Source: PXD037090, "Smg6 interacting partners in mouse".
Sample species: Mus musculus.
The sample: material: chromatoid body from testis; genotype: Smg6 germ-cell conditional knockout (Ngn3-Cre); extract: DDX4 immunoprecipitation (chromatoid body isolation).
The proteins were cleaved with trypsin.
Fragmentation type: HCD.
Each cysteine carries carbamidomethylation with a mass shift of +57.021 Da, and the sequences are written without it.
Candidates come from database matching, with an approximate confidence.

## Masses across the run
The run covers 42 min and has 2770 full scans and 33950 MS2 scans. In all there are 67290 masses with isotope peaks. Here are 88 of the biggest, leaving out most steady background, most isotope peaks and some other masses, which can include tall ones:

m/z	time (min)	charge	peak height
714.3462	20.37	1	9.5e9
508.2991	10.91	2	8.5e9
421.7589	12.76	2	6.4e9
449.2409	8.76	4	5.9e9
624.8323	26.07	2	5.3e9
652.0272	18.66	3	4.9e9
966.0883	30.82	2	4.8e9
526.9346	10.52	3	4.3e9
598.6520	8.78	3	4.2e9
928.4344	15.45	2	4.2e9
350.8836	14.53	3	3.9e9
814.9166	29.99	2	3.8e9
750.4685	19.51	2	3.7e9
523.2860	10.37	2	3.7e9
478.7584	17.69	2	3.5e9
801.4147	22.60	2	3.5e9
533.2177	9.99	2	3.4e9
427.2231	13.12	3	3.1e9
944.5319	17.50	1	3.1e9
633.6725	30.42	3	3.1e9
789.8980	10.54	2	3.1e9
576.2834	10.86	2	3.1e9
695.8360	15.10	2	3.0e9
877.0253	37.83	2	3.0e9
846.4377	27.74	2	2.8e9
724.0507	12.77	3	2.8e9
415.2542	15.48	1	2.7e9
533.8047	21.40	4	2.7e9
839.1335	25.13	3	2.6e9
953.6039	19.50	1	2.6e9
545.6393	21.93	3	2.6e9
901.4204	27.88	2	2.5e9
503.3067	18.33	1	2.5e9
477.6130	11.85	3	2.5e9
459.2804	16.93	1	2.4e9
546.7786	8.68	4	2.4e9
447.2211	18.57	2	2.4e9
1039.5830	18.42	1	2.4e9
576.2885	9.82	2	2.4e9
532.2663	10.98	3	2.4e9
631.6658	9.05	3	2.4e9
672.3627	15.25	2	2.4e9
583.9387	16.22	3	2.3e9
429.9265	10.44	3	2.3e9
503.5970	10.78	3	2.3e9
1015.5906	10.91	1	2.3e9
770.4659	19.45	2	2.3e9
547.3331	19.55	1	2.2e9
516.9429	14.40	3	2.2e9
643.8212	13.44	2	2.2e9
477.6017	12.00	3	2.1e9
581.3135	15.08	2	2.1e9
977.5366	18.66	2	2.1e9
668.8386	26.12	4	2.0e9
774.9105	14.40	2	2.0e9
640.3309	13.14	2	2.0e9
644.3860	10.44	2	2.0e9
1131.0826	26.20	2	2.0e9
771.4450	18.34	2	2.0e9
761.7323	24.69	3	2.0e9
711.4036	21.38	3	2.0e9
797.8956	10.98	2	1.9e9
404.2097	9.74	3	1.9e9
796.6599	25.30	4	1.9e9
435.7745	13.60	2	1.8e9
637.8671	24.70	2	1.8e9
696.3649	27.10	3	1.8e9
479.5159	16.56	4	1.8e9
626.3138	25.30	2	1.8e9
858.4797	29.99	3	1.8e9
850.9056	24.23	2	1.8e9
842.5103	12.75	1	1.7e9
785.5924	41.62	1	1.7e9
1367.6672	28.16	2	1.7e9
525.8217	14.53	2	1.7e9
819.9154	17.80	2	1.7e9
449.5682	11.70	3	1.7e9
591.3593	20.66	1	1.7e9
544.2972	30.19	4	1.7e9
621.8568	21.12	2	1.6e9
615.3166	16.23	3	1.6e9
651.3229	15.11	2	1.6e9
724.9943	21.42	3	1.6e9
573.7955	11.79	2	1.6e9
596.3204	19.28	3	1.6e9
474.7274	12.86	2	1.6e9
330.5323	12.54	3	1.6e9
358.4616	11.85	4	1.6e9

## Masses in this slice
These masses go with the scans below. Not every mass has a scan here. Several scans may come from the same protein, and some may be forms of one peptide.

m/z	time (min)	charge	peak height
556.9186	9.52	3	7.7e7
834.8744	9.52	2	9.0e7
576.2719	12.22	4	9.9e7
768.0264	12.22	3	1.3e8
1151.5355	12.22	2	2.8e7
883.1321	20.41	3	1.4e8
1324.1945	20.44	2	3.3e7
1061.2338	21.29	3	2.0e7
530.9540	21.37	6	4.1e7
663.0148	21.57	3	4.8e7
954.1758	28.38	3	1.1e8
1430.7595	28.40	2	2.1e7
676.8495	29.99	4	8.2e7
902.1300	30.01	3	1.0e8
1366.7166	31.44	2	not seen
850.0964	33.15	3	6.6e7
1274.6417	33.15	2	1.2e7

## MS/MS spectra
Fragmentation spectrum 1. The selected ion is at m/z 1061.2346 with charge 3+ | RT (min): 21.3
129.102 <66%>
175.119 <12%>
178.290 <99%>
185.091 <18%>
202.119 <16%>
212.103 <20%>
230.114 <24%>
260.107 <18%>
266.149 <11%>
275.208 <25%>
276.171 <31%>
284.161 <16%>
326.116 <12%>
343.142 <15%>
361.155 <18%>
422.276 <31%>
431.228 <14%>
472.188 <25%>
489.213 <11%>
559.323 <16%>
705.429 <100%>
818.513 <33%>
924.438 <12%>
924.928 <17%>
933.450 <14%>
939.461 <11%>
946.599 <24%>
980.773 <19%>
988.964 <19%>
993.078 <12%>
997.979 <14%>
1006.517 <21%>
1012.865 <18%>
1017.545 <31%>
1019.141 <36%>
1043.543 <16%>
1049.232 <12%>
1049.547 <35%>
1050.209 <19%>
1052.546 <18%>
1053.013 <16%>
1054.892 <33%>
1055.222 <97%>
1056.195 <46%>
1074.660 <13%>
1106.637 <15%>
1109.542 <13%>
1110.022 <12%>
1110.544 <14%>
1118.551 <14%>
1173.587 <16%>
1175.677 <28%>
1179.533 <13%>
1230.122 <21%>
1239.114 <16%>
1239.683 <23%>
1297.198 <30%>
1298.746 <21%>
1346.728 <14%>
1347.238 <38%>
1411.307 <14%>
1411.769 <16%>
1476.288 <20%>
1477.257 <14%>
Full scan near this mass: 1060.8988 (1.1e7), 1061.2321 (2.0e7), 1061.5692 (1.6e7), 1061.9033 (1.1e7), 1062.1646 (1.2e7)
Suggested sequence: QTMQVDEHARPQTTLEQLQKLPSVFKK at M+1
Reliability: confident
Source protein: 3-ketoacyl-CoA thiolase, mitochondrial (Acaa2, Q8BWT1)
Peak assignments:
129.102 <66%> y1-H2O
175.119 <12%> unassigned
178.290 <99%> unassigned
185.091 <18%> int. PS
202.119 <16%> a2
212.103 <20%> b2-H2O
230.114 <24%> b2
260.107 <18%> int. MQ
266.149 <11%> int. PSV-H2O
275.208 <25%> y2
276.171 <31%> int. FK
284.161 <16%> int. PSV
326.116 <12%> unassigned
343.142 <15%> b3-H2O
361.155 <18%> b3
422.276 <31%> y3
431.228 <14%> int. PSVF
472.188 <25%> b4-NH3
489.213 <11%> b4
559.323 <16%> int. PSVFK
705.429 <100%> y6
818.513 <33%> y7
924.438 <12%> b16-H2O++
924.928 <17%> b16-NH3++
933.450 <14%> b16++
939.461 <11%> unassigned
946.599 <24%> y8
980.773 <19%> unassigned
988.964 <19%> b17-NH3++
993.078 <12%> y17++
997.979 <14%> unassigned
1006.517 <21%> unassigned
1012.865 <18%> unassigned
1017.545 <31%> unassigned
1019.141 <36%> unassigned
1043.543 <16%> unassigned
1049.232 <12%> unassigned
1049.547 <35%> unassigned
1050.209 <19%> unassigned
1052.546 <18%> unassigned
1053.013 <16%> unassigned
1054.892 <33%> parent-H2O+++
1055.222 <97%> parent-NH3+++
1056.195 <46%> unassigned
1074.660 <13%> y9
1106.637 <15%> y19++
1109.542 <13%> b19-NH3++
1110.022 <12%> unassigned
1110.544 <14%> unassigned
1118.551 <14%> unassigned
1173.587 <16%> b20-NH3++
1175.677 <28%> unassigned
1179.533 <13%> b10-NH3
1230.122 <21%> b21-NH3++
1239.114 <16%> unassigned
1239.683 <23%> y21++
1297.198 <30%> y22++
1298.746 <21%> unassigned
1346.728 <14%> y23++
1347.238 <38%> y23++ iso1
1411.307 <14%> unassigned
1411.769 <16%> unassigned
1476.288 <20%> y25++
1477.257 <14%> unassigned

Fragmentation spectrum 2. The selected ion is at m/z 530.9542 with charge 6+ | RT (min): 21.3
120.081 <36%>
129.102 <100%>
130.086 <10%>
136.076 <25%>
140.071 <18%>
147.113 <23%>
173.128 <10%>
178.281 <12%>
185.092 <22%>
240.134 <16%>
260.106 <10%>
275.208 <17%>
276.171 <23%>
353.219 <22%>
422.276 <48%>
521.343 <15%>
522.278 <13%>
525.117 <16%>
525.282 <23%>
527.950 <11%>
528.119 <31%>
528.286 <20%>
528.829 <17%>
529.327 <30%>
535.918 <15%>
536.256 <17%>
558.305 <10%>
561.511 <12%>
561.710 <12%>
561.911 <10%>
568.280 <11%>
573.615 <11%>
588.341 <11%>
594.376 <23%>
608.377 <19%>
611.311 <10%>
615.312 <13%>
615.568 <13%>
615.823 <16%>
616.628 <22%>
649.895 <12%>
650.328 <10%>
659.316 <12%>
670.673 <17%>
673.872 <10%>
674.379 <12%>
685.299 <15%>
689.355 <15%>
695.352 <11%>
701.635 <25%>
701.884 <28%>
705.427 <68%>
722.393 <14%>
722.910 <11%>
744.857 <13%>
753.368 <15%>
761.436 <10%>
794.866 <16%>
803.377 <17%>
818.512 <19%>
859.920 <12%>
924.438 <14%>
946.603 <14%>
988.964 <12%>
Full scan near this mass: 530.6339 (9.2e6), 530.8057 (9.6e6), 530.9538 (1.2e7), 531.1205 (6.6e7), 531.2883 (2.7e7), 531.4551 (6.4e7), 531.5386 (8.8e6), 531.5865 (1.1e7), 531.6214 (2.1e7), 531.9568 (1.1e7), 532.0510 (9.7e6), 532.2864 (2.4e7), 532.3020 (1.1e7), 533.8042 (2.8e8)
Suggested sequence: QTMQVDEHARPQTTLEQLQKLPSVFKK
Reliability: fairly confident
Source protein: 3-ketoacyl-CoA thiolase, mitochondrial (Acaa2, Q8BWT1)
Peak assignments:
120.081 <36%> immonium F
129.102 <100%> y1-H2O
130.086 <10%> y1-NH3
136.076 <25%> unassigned
140.071 <18%> unassigned
147.113 <23%> y1
173.128 <10%> unassigned
178.281 <12%> unassigned
185.092 <22%> int. PS
240.134 <16%> unassigned
260.106 <10%> int. MQ
275.208 <17%> y2
276.171 <23%> int. FK
353.219 <22%> y6++
422.276 <48%> y3
521.343 <15%> y4
522.278 <13%> unassigned
525.117 <16%> unassigned
525.282 <23%> unassigned
527.950 <11%> parent-H2O^6
528.119 <31%> parent-NH3^6
528.286 <20%> parent-NH3^6 iso1
528.829 <17%> y9-H2O++
529.327 <30%> y9-NH3++
535.918 <15%> unassigned
536.256 <17%> unassigned
558.305 <10%> unassigned
561.511 <12%> unassigned
561.710 <12%> unassigned
561.911 <10%> unassigned
568.280 <11%> unassigned
573.615 <11%> unassigned
588.341 <11%> unassigned
594.376 <23%> y10++
608.377 <19%> y5
611.311 <10%> unassigned
615.312 <13%> unassigned
615.568 <13%> unassigned
615.823 <16%> unassigned
616.628 <22%> unassigned
649.895 <12%> y11-NH3++
650.328 <10%> unassigned
659.316 <12%> unassigned
670.673 <17%> unassigned
673.872 <10%> unassigned
674.379 <12%> unassigned
685.299 <15%> b6-H2O
689.355 <15%> unassigned
695.352 <11%> unassigned
701.635 <25%> unassigned
701.884 <28%> unassigned
705.427 <68%> y6
722.393 <14%> unassigned
722.910 <11%> unassigned
744.857 <13%> unassigned
753.368 <15%> unassigned
761.436 <10%> unassigned
794.866 <16%> unassigned
803.377 <17%> b14-H2O++
818.512 <19%> y7
859.920 <12%> b15-H2O++
924.438 <14%> b16-H2O++
946.603 <14%> y8
988.964 <12%> b17-NH3++

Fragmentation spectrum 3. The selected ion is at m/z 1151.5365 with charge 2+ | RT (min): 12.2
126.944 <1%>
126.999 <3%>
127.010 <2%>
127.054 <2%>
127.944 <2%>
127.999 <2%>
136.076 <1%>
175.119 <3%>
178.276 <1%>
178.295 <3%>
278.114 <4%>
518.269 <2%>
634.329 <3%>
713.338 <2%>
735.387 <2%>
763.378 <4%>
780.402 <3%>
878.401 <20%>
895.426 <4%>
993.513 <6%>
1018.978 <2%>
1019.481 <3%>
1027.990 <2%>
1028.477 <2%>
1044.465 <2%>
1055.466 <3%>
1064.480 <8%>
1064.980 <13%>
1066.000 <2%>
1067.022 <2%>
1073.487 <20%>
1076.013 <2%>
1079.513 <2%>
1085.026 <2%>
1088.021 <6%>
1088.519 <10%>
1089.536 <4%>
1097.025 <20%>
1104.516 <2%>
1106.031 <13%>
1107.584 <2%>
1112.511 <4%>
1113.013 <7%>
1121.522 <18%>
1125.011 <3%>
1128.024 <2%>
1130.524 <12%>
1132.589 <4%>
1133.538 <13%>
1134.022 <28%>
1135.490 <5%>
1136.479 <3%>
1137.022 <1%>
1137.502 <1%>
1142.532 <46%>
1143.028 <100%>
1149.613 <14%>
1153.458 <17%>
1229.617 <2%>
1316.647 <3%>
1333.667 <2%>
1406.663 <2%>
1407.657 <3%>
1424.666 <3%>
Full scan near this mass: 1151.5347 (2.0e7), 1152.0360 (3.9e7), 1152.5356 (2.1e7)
Suggested sequence: YNISREDCDRYALQSQQR
Reliability: fairly confident
Source protein: 3-ketoacyl-CoA thiolase, mitochondrial (Acaa2, Q8BWT1)
Peak assignments:
126.944 <1%> unassigned
126.999 <3%> unassigned
127.010 <2%> unassigned
127.054 <2%> unassigned
127.944 <2%> unassigned
127.999 <2%> unassigned
136.076 <1%> immonium Y
175.119 <3%> y1
178.276 <1%> unassigned
178.295 <3%> unassigned
278.114 <4%> b2
518.269 <2%> y4
634.329 <3%> b5
713.338 <2%> unassigned
735.387 <2%> unassigned
763.378 <4%> b6
780.402 <3%> unassigned
878.401 <20%> b7
895.426 <4%> unassigned
993.513 <6%> y8
1018.978 <2%> unassigned
1019.481 <3%> unassigned
1027.990 <2%> unassigned
1028.477 <2%> unassigned
1044.465 <2%> unassigned
1055.466 <3%> b17-H2O++
1064.480 <8%> b17++
1064.980 <13%> b17++ iso1
1066.000 <2%> unassigned
1067.022 <2%> unassigned
1073.487 <20%> unassigned
1076.013 <2%> unassigned
1079.513 <2%> unassigned
1085.026 <2%> unassigned
1088.021 <6%> unassigned
1088.519 <10%> unassigned
1089.536 <4%> unassigned
1097.025 <20%> unassigned
1104.516 <2%> unassigned
1106.031 <13%> unassigned
1107.584 <2%> unassigned
1112.511 <4%> unassigned
1113.013 <7%> unassigned
1121.522 <18%> unassigned
1125.011 <3%> unassigned
1128.024 <2%> unassigned
1130.524 <12%> unassigned
1132.589 <4%> y9-NH3
1133.538 <13%> unassigned
1134.022 <28%> unassigned
1135.490 <5%> unassigned
1136.479 <3%> unassigned
1137.022 <1%> unassigned
1137.502 <1%> unassigned
1142.532 <46%> parent-H2O++
1143.028 <100%> parent-NH3++
1149.613 <14%> y9
1153.458 <17%> b9
1229.617 <2%> unassigned
1316.647 <3%> unassigned
1333.667 <2%> unassigned
1406.663 <2%> y11-H2O
1407.657 <3%> y11-NH3
1424.666 <3%> y11

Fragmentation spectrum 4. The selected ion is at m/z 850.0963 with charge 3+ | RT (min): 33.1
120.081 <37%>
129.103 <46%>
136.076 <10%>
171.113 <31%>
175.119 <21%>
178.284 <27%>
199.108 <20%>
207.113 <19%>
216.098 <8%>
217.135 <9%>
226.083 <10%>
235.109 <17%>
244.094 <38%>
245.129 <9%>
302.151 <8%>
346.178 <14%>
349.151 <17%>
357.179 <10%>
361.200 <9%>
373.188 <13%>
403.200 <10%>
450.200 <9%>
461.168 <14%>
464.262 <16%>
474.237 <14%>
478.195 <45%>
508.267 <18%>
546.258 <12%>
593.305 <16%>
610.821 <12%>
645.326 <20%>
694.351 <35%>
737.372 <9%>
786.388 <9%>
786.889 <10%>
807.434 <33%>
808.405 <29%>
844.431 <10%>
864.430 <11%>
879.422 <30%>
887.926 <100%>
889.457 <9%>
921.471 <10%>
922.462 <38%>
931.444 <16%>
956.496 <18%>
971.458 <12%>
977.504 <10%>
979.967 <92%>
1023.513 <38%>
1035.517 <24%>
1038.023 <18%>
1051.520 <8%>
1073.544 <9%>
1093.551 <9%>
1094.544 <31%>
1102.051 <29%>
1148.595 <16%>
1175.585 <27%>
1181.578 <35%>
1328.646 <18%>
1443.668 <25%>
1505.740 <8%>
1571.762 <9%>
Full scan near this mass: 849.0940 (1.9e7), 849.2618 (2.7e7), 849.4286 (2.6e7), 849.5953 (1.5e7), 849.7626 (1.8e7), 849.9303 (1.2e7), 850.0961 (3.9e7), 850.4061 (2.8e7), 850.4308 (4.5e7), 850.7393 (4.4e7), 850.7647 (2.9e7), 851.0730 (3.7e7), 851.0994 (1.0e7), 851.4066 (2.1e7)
Suggested sequence: TPFGAYGGLLKDFSATDLTEFAAR
Reliability: confident
Source protein: 3-ketoacyl-CoA thiolase, mitochondrial (Acaa2, Q8BWT1)
Peak assignments:
120.081 <37%> immonium F
129.103 <46%> unassigned
136.076 <10%> immonium Y
171.113 <31%> a2
175.119 <21%> y1
178.284 <27%> unassigned
199.108 <20%> b2
207.113 <19%> unassigned
216.098 <8%> unassigned
217.135 <9%> int. PF-CO
226.083 <10%> unassigned
235.109 <17%> unassigned
244.094 <38%> unassigned
245.129 <9%> int. PF
302.151 <8%> int. PFG
346.178 <14%> b3
349.151 <17%> unassigned
357.179 <10%> unassigned
361.200 <9%> unassigned
373.188 <13%> int. PFGA
403.200 <10%> b4
450.200 <9%> unassigned
461.168 <14%> unassigned
464.262 <16%> y4
474.237 <14%> b5
478.195 <45%> unassigned
508.267 <18%> unassigned
546.258 <12%> unassigned
593.305 <16%> y5
610.821 <12%> b12++
645.326 <20%> unassigned
694.351 <35%> y6
737.372 <9%> unassigned
786.388 <9%> y14++
786.889 <10%> y14++ iso1
807.434 <33%> y7
808.405 <29%> unassigned
844.431 <10%> parent-NH3+++
864.430 <11%> b9
879.422 <30%> unassigned
887.926 <100%> unassigned
889.457 <9%> unassigned
921.471 <10%> unassigned
922.462 <38%> y8
931.444 <16%> unassigned
956.496 <18%> y18++
971.458 <12%> unassigned
977.504 <10%> b10
979.967 <92%> unassigned
1023.513 <38%> y9
1035.517 <24%> unassigned
1038.023 <18%> y19++
1051.520 <8%> unassigned
1073.544 <9%> y20++
1093.551 <9%> y21-NH3++
1094.544 <31%> y10
1102.051 <29%> y21++
1148.595 <16%> unassigned
1175.585 <27%> y22++
1181.578 <35%> y11
1328.646 <18%> y12
1443.668 <25%> y13
1505.740 <8%> unassigned
1571.762 <9%> y14
Another precursor seems to contribute: SFNEIPSPGDNGWLNLYHFWR/3 at m/z 850.40, with b2 235.109, b3 349.151, y2 361.200, b4 478.195, y3 508.267, y4 645.326, y6 921.471, y7 1035.517, y8 1148.595, y11 1505.740

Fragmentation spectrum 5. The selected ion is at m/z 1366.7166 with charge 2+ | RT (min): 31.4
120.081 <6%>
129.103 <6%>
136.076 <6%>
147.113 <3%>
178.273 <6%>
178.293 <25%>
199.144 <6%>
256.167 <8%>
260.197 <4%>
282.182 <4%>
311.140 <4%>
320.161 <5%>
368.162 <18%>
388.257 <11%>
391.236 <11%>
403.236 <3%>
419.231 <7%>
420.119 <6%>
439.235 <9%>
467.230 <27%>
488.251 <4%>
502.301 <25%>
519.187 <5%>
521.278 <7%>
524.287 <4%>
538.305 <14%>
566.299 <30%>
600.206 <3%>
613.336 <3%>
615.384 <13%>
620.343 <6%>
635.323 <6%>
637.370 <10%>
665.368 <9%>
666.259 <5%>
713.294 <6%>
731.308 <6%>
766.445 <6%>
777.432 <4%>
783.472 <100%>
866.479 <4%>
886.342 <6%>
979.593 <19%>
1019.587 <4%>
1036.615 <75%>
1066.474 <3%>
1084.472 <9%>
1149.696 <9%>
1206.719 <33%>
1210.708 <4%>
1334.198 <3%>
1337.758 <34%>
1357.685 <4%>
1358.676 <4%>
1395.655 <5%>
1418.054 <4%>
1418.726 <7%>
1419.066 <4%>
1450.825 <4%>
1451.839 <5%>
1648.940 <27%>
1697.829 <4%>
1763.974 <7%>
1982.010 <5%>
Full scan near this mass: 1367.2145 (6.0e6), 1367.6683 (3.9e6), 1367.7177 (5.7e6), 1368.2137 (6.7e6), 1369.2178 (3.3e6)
Suggested sequence: VVGYFVSGCDPTIMGIGPVPAINGALK
Reliability: confident
Source protein: 3-ketoacyl-CoA thiolase, mitochondrial (Acaa2, Q8BWT1)
Peak assignments:
120.081 <6%> immonium F
129.103 <6%> y1-H2O
136.076 <6%> immonium Y
147.113 <3%> y1
178.273 <6%> unassigned
178.293 <25%> unassigned
199.144 <6%> b2
256.167 <8%> b3
260.197 <4%> y2
282.182 <4%> int. PAI
311.140 <4%> int. YF
320.161 <5%> int. VGY
368.162 <18%> int. GYF
388.257 <11%> y4
391.236 <11%> a4
403.236 <3%> unassigned
419.231 <7%> b4
420.119 <6%> int. SGCD
439.235 <9%> unassigned
467.230 <27%> int. VGYF
488.251 <4%> unassigned
502.301 <25%> y5
519.187 <5%> unassigned
521.278 <7%> unassigned
524.287 <4%> unassigned
538.305 <14%> a5
566.299 <30%> b5
600.206 <3%> unassigned
613.336 <3%> int. PTIMGI
615.384 <13%> y6
620.343 <6%> unassigned
635.323 <6%> unassigned
637.370 <10%> a6
665.368 <9%> b6
666.259 <5%> unassigned
713.294 <6%> unassigned
731.308 <6%> unassigned
766.445 <6%> y8-NH3
777.432 <4%> unassigned
783.472 <100%> y8
866.479 <4%> unassigned
886.342 <6%> unassigned
979.593 <19%> y10
1019.587 <4%> y11-NH3
1036.615 <75%> y11
1066.474 <3%> b10-H2O
1084.472 <9%> b10
1149.696 <9%> y12
1206.719 <33%> y13
1210.708 <4%> unassigned
1334.198 <3%> unassigned
1337.758 <34%> y14
1357.685 <4%> parent-H2O++
1358.676 <4%> unassigned
1395.655 <5%> b13
1418.054 <4%> unassigned
1418.726 <7%> unassigned
1419.066 <4%> unassigned
1450.825 <4%> y15
1451.839 <5%> y15 iso1
1648.940 <27%> y17
1697.829 <4%> unassigned
1763.974 <7%> y18
1982.010 <5%> unassigned

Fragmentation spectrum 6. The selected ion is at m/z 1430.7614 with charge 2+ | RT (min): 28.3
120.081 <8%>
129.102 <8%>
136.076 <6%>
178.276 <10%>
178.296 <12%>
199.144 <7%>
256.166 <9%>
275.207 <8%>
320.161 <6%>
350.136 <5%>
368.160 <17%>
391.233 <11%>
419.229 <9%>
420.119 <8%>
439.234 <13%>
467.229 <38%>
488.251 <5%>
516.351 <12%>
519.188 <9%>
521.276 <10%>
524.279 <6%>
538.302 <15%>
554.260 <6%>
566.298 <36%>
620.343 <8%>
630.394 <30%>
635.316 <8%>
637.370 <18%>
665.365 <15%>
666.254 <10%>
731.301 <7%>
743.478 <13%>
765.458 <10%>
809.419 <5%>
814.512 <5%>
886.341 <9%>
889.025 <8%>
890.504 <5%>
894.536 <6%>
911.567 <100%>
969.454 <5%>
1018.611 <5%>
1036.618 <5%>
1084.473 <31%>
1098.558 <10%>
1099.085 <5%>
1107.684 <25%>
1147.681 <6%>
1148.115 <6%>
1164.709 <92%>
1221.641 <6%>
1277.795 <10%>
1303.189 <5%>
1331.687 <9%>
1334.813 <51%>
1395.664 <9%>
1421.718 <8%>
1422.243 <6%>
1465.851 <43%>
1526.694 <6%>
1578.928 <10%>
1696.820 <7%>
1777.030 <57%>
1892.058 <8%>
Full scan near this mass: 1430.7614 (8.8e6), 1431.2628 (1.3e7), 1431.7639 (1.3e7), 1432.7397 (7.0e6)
Relative to scan 5, the neutral mass is about 128.09 Da heavier. The peaks in common include that scan's b2, b3, b4, b5, b6, b10 and b13. Shifted by that mass: that scan's y1 to 275.207 (y2 here), y4 to 516.351 (y5 here), y5 to 630.394 (y6 here), y6 to 743.478 (y7 here), y8 to 911.567 (y9 here).
Suggested sequence: VVGYFVSGCDPTIMGIGPVPAINGALKK
Reliability: confident
Source protein: 3-ketoacyl-CoA thiolase, mitochondrial (Acaa2, Q8BWT1)
Peak assignments:
120.081 <8%> immonium F
129.102 <8%> y1-H2O
136.076 <6%> immonium Y
178.276 <10%> unassigned
178.296 <12%> unassigned
199.144 <7%> b2
256.166 <9%> b3
275.207 <8%> y2
320.161 <6%> int. VGY
350.136 <5%> unassigned
368.160 <17%> int. GYF
391.233 <11%> a4
419.229 <9%> b4
420.119 <8%> int. SGCD
439.234 <13%> unassigned
467.229 <38%> int. VGYF
488.251 <5%> unassigned
516.351 <12%> y5
519.188 <9%> unassigned
521.276 <10%> unassigned
524.279 <6%> int. PAINGA
538.302 <15%> a5
554.260 <6%> unassigned
566.298 <36%> b5
620.343 <8%> unassigned
630.394 <30%> y6
635.316 <8%> unassigned
637.370 <18%> a6
665.365 <15%> b6
666.254 <10%> unassigned
731.301 <7%> unassigned
743.478 <13%> y7
765.458 <10%> unassigned
809.419 <5%> b8
814.512 <5%> y8
886.341 <9%> unassigned
889.025 <8%> y18++
890.504 <5%> unassigned
894.536 <6%> y9-NH3
911.567 <100%> y9
969.454 <5%> b9
1018.611 <5%> unassigned
1036.618 <5%> unassigned
1084.473 <31%> b10
1098.558 <10%> unassigned
1099.085 <5%> unassigned
1107.684 <25%> y11
1147.681 <6%> y12-NH3
1148.115 <6%> y23++
1164.709 <92%> y12
1221.641 <6%> y24++
1277.795 <10%> y13
1303.189 <5%> y25++
1331.687 <9%> y26++
1334.813 <51%> y14
1395.664 <9%> b13
1421.718 <8%> unassigned
1422.243 <6%> parent-NH3++
1465.851 <43%> y15
1526.694 <6%> b14
1578.928 <10%> y16
1696.820 <7%> b16
1777.030 <57%> y18
1892.058 <8%> y19

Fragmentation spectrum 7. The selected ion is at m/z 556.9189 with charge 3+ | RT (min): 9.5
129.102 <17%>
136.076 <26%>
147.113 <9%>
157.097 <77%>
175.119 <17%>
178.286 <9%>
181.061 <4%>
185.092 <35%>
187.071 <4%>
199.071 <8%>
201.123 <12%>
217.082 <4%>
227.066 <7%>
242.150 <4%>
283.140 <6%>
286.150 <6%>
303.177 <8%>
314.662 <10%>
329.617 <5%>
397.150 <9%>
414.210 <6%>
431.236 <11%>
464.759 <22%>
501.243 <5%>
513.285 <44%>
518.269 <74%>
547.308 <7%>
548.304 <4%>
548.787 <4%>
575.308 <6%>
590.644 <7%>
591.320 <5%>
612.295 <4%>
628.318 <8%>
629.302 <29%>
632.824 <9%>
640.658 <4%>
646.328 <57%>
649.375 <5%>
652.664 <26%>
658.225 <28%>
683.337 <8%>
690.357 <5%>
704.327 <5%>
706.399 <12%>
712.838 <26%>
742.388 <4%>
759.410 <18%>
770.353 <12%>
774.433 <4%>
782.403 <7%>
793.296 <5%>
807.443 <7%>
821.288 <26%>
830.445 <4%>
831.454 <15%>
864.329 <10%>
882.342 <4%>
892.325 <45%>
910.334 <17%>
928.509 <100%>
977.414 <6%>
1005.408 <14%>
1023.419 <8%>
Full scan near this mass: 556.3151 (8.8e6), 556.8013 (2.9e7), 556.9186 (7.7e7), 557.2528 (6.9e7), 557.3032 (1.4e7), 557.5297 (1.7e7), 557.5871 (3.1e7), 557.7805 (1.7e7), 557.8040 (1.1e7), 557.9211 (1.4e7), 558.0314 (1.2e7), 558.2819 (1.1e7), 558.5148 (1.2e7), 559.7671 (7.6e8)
Suggested sequence: EDCDRYALQSQQR
Reliability: confident
Source protein: 3-ketoacyl-CoA thiolase, mitochondrial (Acaa2, Q8BWT1)
Peak assignments:
129.102 <17%> unassigned
136.076 <26%> immonium Y
147.113 <9%> unassigned
157.097 <77%> unassigned
175.119 <17%> y1
178.286 <9%> unassigned
181.061 <4%> unassigned
185.092 <35%> unassigned
187.071 <4%> unassigned
199.071 <8%> unassigned
201.123 <12%> unassigned
217.082 <4%> a2
227.066 <7%> b2-H2O
242.150 <4%> int. LQ
283.140 <6%> unassigned
286.150 <6%> y2-NH3
303.177 <8%> y2
314.662 <10%> y5-H2O++
329.617 <5%> b5-H2O++
397.150 <9%> unassigned
414.210 <6%> y3-NH3
431.236 <11%> y3
464.759 <22%> unassigned
501.243 <5%> y4-NH3
513.285 <44%> unassigned
518.269 <74%> y4
547.308 <7%> unassigned
548.304 <4%> unassigned
548.787 <4%> unassigned
575.308 <6%> y9++
590.644 <7%> unassigned
591.320 <5%> unassigned
612.295 <4%> unassigned
628.318 <8%> y5-H2O
629.302 <29%> y5-NH3
632.824 <9%> y10++
640.658 <4%> unassigned
646.328 <57%> y5
649.375 <5%> unassigned
652.664 <26%> unassigned
658.225 <28%> b5-H2O
683.337 <8%> unassigned
690.357 <5%> unassigned
704.327 <5%> y11-NH3++
706.399 <12%> unassigned
712.838 <26%> y11++
742.388 <4%> y6-NH3
759.410 <18%> y6
770.353 <12%> y12++
774.433 <4%> unassigned
782.403 <7%> unassigned
793.296 <5%> unassigned
807.443 <7%> unassigned
821.288 <26%> b6-H2O
830.445 <4%> y7
831.454 <15%> unassigned
864.329 <10%> unassigned
882.342 <4%> a7
892.325 <45%> b7-H2O
910.334 <17%> b7
928.509 <100%> unassigned
977.414 <6%> unassigned
1005.408 <14%> b8-H2O
1023.419 <8%> b8
Another precursor seems to contribute: SPPGQVTEAVK/2 at m/z 556.80, with y1 147.113, b2 185.092, y5 547.308, y7 774.433, y8 831.454, y9 928.509

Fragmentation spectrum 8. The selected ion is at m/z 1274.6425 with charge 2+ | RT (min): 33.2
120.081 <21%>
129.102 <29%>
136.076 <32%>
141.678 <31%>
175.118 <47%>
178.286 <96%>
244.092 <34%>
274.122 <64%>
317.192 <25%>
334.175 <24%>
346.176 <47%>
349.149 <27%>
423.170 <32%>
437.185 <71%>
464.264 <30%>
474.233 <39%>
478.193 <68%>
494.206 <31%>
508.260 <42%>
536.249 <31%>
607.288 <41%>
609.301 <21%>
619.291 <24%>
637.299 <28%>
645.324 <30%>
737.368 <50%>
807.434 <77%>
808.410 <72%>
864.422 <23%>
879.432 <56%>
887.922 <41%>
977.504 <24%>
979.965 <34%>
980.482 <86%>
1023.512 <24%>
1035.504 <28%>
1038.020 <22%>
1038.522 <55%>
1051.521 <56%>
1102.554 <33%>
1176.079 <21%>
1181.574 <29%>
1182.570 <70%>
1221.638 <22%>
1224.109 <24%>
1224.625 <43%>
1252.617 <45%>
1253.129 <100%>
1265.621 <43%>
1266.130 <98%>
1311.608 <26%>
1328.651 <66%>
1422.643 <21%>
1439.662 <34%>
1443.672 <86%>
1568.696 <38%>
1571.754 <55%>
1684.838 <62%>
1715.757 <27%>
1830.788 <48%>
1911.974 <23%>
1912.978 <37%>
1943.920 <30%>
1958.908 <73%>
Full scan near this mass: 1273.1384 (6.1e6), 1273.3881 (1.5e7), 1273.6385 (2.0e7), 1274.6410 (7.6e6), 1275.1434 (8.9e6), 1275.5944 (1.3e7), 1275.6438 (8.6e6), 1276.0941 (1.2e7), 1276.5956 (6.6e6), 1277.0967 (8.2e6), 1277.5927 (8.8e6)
Same neutral mass as scan 4, in a different charge state and at about the same time. Recurring here: scan 4's y4, y7, y9, y11, y12, y13, y14 and y19++.
Suggested sequence: TPFGAYGGLLKDFSATDLTEFAAR
Reliability: confident
Source protein: 3-ketoacyl-CoA thiolase, mitochondrial (Acaa2, Q8BWT1)
Peak assignments:
120.081 <21%> immonium F
129.102 <29%> unassigned
136.076 <32%> immonium Y
141.678 <31%> unassigned
175.118 <47%> y1
178.286 <96%> unassigned
244.092 <34%> unassigned
274.122 <64%> unassigned
317.192 <25%> y3
334.175 <24%> unassigned
346.176 <47%> b3
349.149 <27%> int. GAYG
423.170 <32%> unassigned
437.185 <71%> unassigned
464.264 <30%> y4
474.233 <39%> b5
478.193 <68%> unassigned
494.206 <31%> unassigned
508.260 <42%> unassigned
536.249 <31%> unassigned
607.288 <41%> unassigned
609.301 <21%> a6
619.291 <24%> b6-H2O
637.299 <28%> b6
645.324 <30%> unassigned
737.368 <50%> unassigned
807.434 <77%> y7
808.410 <72%> unassigned
864.422 <23%> b9
879.432 <56%> unassigned
887.922 <41%> unassigned
977.504 <24%> b10
979.965 <34%> unassigned
980.482 <86%> unassigned
1023.512 <24%> y9
1035.504 <28%> unassigned
1038.020 <22%> y19++
1038.522 <55%> unassigned
1051.521 <56%> unassigned
1102.554 <33%> unassigned
1176.079 <21%> unassigned
1181.574 <29%> y11
1182.570 <70%> unassigned
1221.638 <22%> unassigned
1224.109 <24%> y23++
1224.625 <43%> unassigned
1252.617 <45%> unassigned
1253.129 <100%> unassigned
1265.621 <43%> parent-H2O++
1266.130 <98%> parent-NH3++
1311.608 <26%> y12-NH3
1328.651 <66%> y12
1422.643 <21%> unassigned
1439.662 <34%> unassigned
1443.672 <86%> y13
1568.696 <38%> unassigned
1571.754 <55%> y14
1684.838 <62%> y15
1715.757 <27%> unassigned
1830.788 <48%> unassigned
1911.974 <23%> y18
1912.978 <37%> y18 iso1
1943.920 <30%> unassigned
1958.908 <73%> unassigned
Another precursor seems to contribute: LCYVALDFEQEMATAASSSSLEK/2 at m/z 1275.59, with b2 274.122, b3 437.185, b4 536.249, b5 607.288, y7 737.368, y10 980.482, y11 1051.521, y12 1182.570, y14 1439.662, y15 1568.696

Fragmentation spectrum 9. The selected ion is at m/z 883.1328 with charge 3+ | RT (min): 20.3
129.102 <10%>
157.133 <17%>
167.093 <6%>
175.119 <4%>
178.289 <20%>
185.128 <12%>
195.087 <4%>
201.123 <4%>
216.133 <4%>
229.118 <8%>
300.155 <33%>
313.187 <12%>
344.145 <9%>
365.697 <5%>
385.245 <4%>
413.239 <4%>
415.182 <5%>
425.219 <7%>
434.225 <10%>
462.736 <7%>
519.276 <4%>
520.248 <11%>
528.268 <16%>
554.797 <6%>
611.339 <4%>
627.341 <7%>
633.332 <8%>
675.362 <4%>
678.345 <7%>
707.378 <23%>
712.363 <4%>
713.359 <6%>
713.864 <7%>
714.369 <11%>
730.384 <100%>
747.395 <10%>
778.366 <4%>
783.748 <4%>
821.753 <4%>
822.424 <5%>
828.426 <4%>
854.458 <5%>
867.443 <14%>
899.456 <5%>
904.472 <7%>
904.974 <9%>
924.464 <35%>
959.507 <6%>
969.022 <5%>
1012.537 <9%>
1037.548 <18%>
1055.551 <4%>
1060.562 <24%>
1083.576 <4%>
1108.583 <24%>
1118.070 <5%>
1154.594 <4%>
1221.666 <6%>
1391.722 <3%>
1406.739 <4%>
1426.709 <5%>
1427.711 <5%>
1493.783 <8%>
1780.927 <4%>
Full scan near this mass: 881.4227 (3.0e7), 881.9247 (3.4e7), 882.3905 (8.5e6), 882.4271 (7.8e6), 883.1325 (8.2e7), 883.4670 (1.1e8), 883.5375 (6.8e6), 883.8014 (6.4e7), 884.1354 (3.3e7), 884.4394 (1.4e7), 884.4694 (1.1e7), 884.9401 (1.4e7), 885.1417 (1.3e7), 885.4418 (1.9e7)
Suggested sequence: ALDLDPSKTNVSGGAIALGHPLGGSGSR
Reliability: confident
Source protein: 3-ketoacyl-CoA thiolase, mitochondrial (Acaa2, Q8BWT1)
Peak assignments:
129.102 <10%> unassigned
157.133 <17%> a2
167.093 <6%> int. GH-CO
175.119 <4%> y1
178.289 <20%> unassigned
185.128 <12%> b2
195.087 <4%> int. GH
201.123 <4%> int. LD-CO
216.133 <4%> int. SK
229.118 <8%> int. LD
300.155 <33%> b3
313.187 <12%> int. PSK
344.145 <9%> int. DLD
365.697 <5%> y8++
385.245 <4%> a4
413.239 <4%> b4
415.182 <5%> unassigned
425.219 <7%> y9-H2O++
434.225 <10%> y9++
462.736 <7%> y10++
519.276 <4%> y11++
520.248 <11%> y6
528.268 <16%> b5
554.797 <6%> y12++
611.339 <4%> y13++
627.341 <7%> int. PSKTNV
633.332 <8%> y7
675.362 <4%> y15++
678.345 <7%> b14++
707.378 <23%> unassigned
712.363 <4%> unassigned
713.359 <6%> y8-NH3
713.864 <7%> b15++
714.369 <11%> b15++ iso1
730.384 <100%> y8
747.395 <10%> y17++
778.366 <4%> unassigned
783.748 <4%> unassigned
821.753 <4%> y26+++
822.424 <5%> unassigned
828.426 <4%> unassigned
854.458 <5%> unassigned
867.443 <14%> y9
899.456 <5%> unassigned
904.472 <7%> y20++
904.974 <9%> y20++ iso1
924.464 <35%> y10
959.507 <6%> b20++
969.022 <5%> unassigned
1012.537 <9%> unassigned
1037.548 <18%> y11
1055.551 <4%> unassigned
1060.562 <24%> y23++
1083.576 <4%> unassigned
1108.583 <24%> y12
1118.070 <5%> y24++
1154.594 <4%> b11
1221.666 <6%> y13
1391.722 <3%> unassigned
1406.739 <4%> y16
1426.709 <5%> b15
1427.711 <5%> b15 iso1
1493.783 <8%> y17
1780.927 <4%> b19

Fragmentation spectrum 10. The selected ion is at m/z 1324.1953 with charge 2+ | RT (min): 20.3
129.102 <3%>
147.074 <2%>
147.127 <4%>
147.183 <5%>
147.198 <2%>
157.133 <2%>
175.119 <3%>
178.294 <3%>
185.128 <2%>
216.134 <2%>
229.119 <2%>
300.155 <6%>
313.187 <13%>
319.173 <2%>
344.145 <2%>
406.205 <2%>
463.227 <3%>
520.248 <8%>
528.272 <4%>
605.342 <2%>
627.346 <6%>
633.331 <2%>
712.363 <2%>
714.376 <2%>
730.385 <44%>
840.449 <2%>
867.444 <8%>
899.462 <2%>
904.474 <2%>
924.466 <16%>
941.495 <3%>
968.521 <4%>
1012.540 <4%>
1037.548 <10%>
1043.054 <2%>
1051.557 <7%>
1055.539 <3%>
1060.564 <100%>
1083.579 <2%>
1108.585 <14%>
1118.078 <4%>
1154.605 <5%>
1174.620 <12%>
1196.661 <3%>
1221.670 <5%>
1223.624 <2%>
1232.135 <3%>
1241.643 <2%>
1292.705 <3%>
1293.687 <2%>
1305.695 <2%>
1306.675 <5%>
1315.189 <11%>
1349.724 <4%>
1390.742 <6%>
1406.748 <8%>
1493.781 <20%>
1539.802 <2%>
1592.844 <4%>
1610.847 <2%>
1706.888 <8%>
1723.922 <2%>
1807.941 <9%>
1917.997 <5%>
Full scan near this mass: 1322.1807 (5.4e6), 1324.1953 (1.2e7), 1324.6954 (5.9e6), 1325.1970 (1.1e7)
The same neutral mass as scan 9, in a different charge state and at about the same time. Recurring here: that scan's y11, y12, y13, y16, y17, y20++, y23++ and y24++.
Suggested sequence: ALDLDPSKTNVSGGAIALGHPLGGSGSR
Reliability: confident
Source protein: 3-ketoacyl-CoA thiolase, mitochondrial (Acaa2, Q8BWT1)
Peak assignments:
129.102 <3%> unassigned
147.074 <2%> unassigned
147.127 <4%> unassigned
147.183 <5%> unassigned
147.198 <2%> unassigned
157.133 <2%> a2
175.119 <3%> y1
178.294 <3%> unassigned
185.128 <2%> b2
216.134 <2%> int. SK
229.119 <2%> int. LD
300.155 <6%> b3
313.187 <13%> int. PSK
319.173 <2%> y3
344.145 <2%> int. DLD
406.205 <2%> y4
463.227 <3%> y5
520.248 <8%> y6
528.272 <4%> b5
605.342 <2%> unassigned
627.346 <6%> int. PSKTNV
633.331 <2%> y7
712.363 <2%> unassigned
714.376 <2%> unassigned
730.385 <44%> y8
840.449 <2%> b8
867.444 <8%> y9
899.462 <2%> unassigned
904.474 <2%> y20++
924.466 <16%> y10
941.495 <3%> b9
968.521 <4%> y21++
1012.540 <4%> unassigned
1037.548 <10%> y11
1043.054 <2%> unassigned
1051.557 <7%> y23-H2O++
1055.539 <3%> b10
1060.564 <100%> y23++
1083.579 <2%> unassigned
1108.585 <14%> y12
1118.078 <4%> y24++
1154.605 <5%> b11
1174.620 <12%> y25++
1196.661 <3%> unassigned
1221.670 <5%> y13
1223.624 <2%> b12-H2O
1232.135 <3%> y26++
1241.643 <2%> b12
1292.705 <3%> y14
1293.687 <2%> unassigned
1305.695 <2%> unassigned
1306.675 <5%> unassigned
1315.189 <11%> parent-H2O++
1349.724 <4%> y15
1390.742 <6%> unassigned
1406.748 <8%> y16
1493.781 <20%> y17
1539.802 <2%> b16
1592.844 <4%> y18
1610.847 <2%> b17
1706.888 <8%> y19
1723.922 <2%> b18
1807.941 <9%> y20
1917.997 <5%> b20

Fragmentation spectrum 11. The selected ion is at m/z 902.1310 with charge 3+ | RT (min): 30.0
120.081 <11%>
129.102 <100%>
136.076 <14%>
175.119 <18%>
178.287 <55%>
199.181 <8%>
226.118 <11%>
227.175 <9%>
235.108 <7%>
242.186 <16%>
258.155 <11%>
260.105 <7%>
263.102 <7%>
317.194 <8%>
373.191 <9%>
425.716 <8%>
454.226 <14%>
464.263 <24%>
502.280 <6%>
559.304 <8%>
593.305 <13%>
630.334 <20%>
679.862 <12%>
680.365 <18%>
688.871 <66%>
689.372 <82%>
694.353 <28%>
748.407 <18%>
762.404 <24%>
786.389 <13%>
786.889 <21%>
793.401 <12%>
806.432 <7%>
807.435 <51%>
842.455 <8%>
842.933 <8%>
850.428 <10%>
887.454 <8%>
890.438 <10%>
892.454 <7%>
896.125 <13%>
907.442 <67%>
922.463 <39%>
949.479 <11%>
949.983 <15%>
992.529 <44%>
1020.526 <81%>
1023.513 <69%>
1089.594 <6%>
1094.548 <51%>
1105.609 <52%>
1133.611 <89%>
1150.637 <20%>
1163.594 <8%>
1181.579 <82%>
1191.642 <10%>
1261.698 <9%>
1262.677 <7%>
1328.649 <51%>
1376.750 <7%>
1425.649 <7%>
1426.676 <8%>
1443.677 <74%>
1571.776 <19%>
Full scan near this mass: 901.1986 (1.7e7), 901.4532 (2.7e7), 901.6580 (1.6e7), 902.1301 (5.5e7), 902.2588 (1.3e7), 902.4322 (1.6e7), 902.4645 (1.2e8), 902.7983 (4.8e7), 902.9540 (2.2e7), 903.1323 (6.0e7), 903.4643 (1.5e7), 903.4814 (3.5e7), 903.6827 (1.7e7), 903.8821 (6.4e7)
Against scan 8, the neutral mass is about 156.10 Da heavier. The peaks in common include that scan's y3, y4, y7, y9, y11, y12, y13 and y14. Moved by the same mass: that scan's b3 to 502.280 (b4 here), b5 to 630.334 (b6 here), b6 to 793.401 (b7 here), b9 to 1020.526 (b10 here), b10 to 1133.611 (b11 here).
Suggested sequence: RTPFGAYGGLLKDFSATDLTEFAAR
Reliability: confident
Source protein: 3-ketoacyl-CoA thiolase, mitochondrial (Acaa2, Q8BWT1)
Peak assignments:
120.081 <11%> immonium F
129.102 <100%> unassigned
136.076 <14%> immonium Y
175.119 <18%> y1
178.287 <55%> unassigned
199.181 <8%> int. LL-CO
226.118 <11%> unassigned
227.175 <9%> int. LL
235.108 <7%> int. AY
242.186 <16%> int. LK
258.155 <11%> b2
260.105 <7%> unassigned
263.102 <7%> int. DF
317.194 <8%> y3
373.191 <9%> int. PFGA
425.716 <8%> b8++
454.226 <14%> b9++
464.263 <24%> y4
502.280 <6%> b4
559.304 <8%> b5
593.305 <13%> y5
630.334 <20%> b6
679.862 <12%> b13-H2O++
680.365 <18%> b13-NH3++
688.871 <66%> b13++
689.372 <82%> b13++ iso1
694.353 <28%> y6
748.407 <18%> unassigned
762.404 <24%> b14++
786.389 <13%> y14++
786.889 <21%> y14++ iso1
793.401 <12%> b7
806.432 <7%> unassigned
807.435 <51%> y7
842.455 <8%> unassigned
842.933 <8%> y15++
850.428 <10%> b8
887.454 <8%> unassigned
890.438 <10%> unassigned
892.454 <7%> unassigned
896.125 <13%> parent-H2O+++
907.442 <67%> b9
922.463 <39%> y8
949.479 <11%> b18++
949.983 <15%> b18++ iso1
992.529 <44%> a10
1020.526 <81%> b10
1023.513 <69%> y9
1089.594 <6%> unassigned
1094.548 <51%> y10
1105.609 <52%> a11
1133.611 <89%> b11
1150.637 <20%> unassigned
1163.594 <8%> unassigned
1181.579 <82%> y11
1191.642 <10%> unassigned
1261.698 <9%> b12
1262.677 <7%> unassigned
1328.649 <51%> y12
1376.750 <7%> unassigned
1425.649 <7%> unassigned
1426.676 <8%> unassigned
1443.677 <74%> y13
1571.776 <19%> y14

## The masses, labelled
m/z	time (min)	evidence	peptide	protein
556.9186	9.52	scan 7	EDCDRYALQSQQR	Acaa2
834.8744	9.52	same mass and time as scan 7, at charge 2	EDCDRYALQSQQR	Acaa2
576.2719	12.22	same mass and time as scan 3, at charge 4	YNISREDCDRYALQSQQR	Acaa2
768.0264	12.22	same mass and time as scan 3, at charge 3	YNISREDCDRYALQSQQR	Acaa2
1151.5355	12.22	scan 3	YNISREDCDRYALQSQQR	Acaa2
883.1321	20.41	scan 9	ALDLDPSKTNVSGGAIALGHPLGGSGSR	Acaa2
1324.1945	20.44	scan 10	ALDLDPSKTNVSGGAIALGHPLGGSGSR	Acaa2
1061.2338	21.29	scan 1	QTMQVDEHARPQTTLEQLQKLPSVFKK at M+1	Acaa2
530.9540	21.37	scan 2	QTMQVDEHARPQTTLEQLQKLPSVFKK	Acaa2
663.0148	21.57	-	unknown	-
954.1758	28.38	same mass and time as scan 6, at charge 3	VVGYFVSGCDPTIMGIGPVPAINGALKK	Acaa2
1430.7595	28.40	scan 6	VVGYFVSGCDPTIMGIGPVPAINGALKK	Acaa2
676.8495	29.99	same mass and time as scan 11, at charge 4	RTPFGAYGGLLKDFSATDLTEFAAR	Acaa2
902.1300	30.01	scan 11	RTPFGAYGGLLKDFSATDLTEFAAR	Acaa2
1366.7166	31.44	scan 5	VVGYFVSGCDPTIMGIGPVPAINGALK	Acaa2
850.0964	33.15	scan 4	TPFGAYGGLLKDFSATDLTEFAAR	Acaa2
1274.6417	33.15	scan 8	TPFGAYGGLLKDFSATDLTEFAAR	Acaa2

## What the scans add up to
- Scans 1, 2, 3, 4, 5, 6, 7, 8, 9, 10 and 11: 8 peptides of 3-ketoacyl-CoA thiolase, mitochondrial (Acaa2, Q8BWT1). These scans cover residues 14-38, 172-189, 215-241, 279-306 and 333-360 of its 397 residues.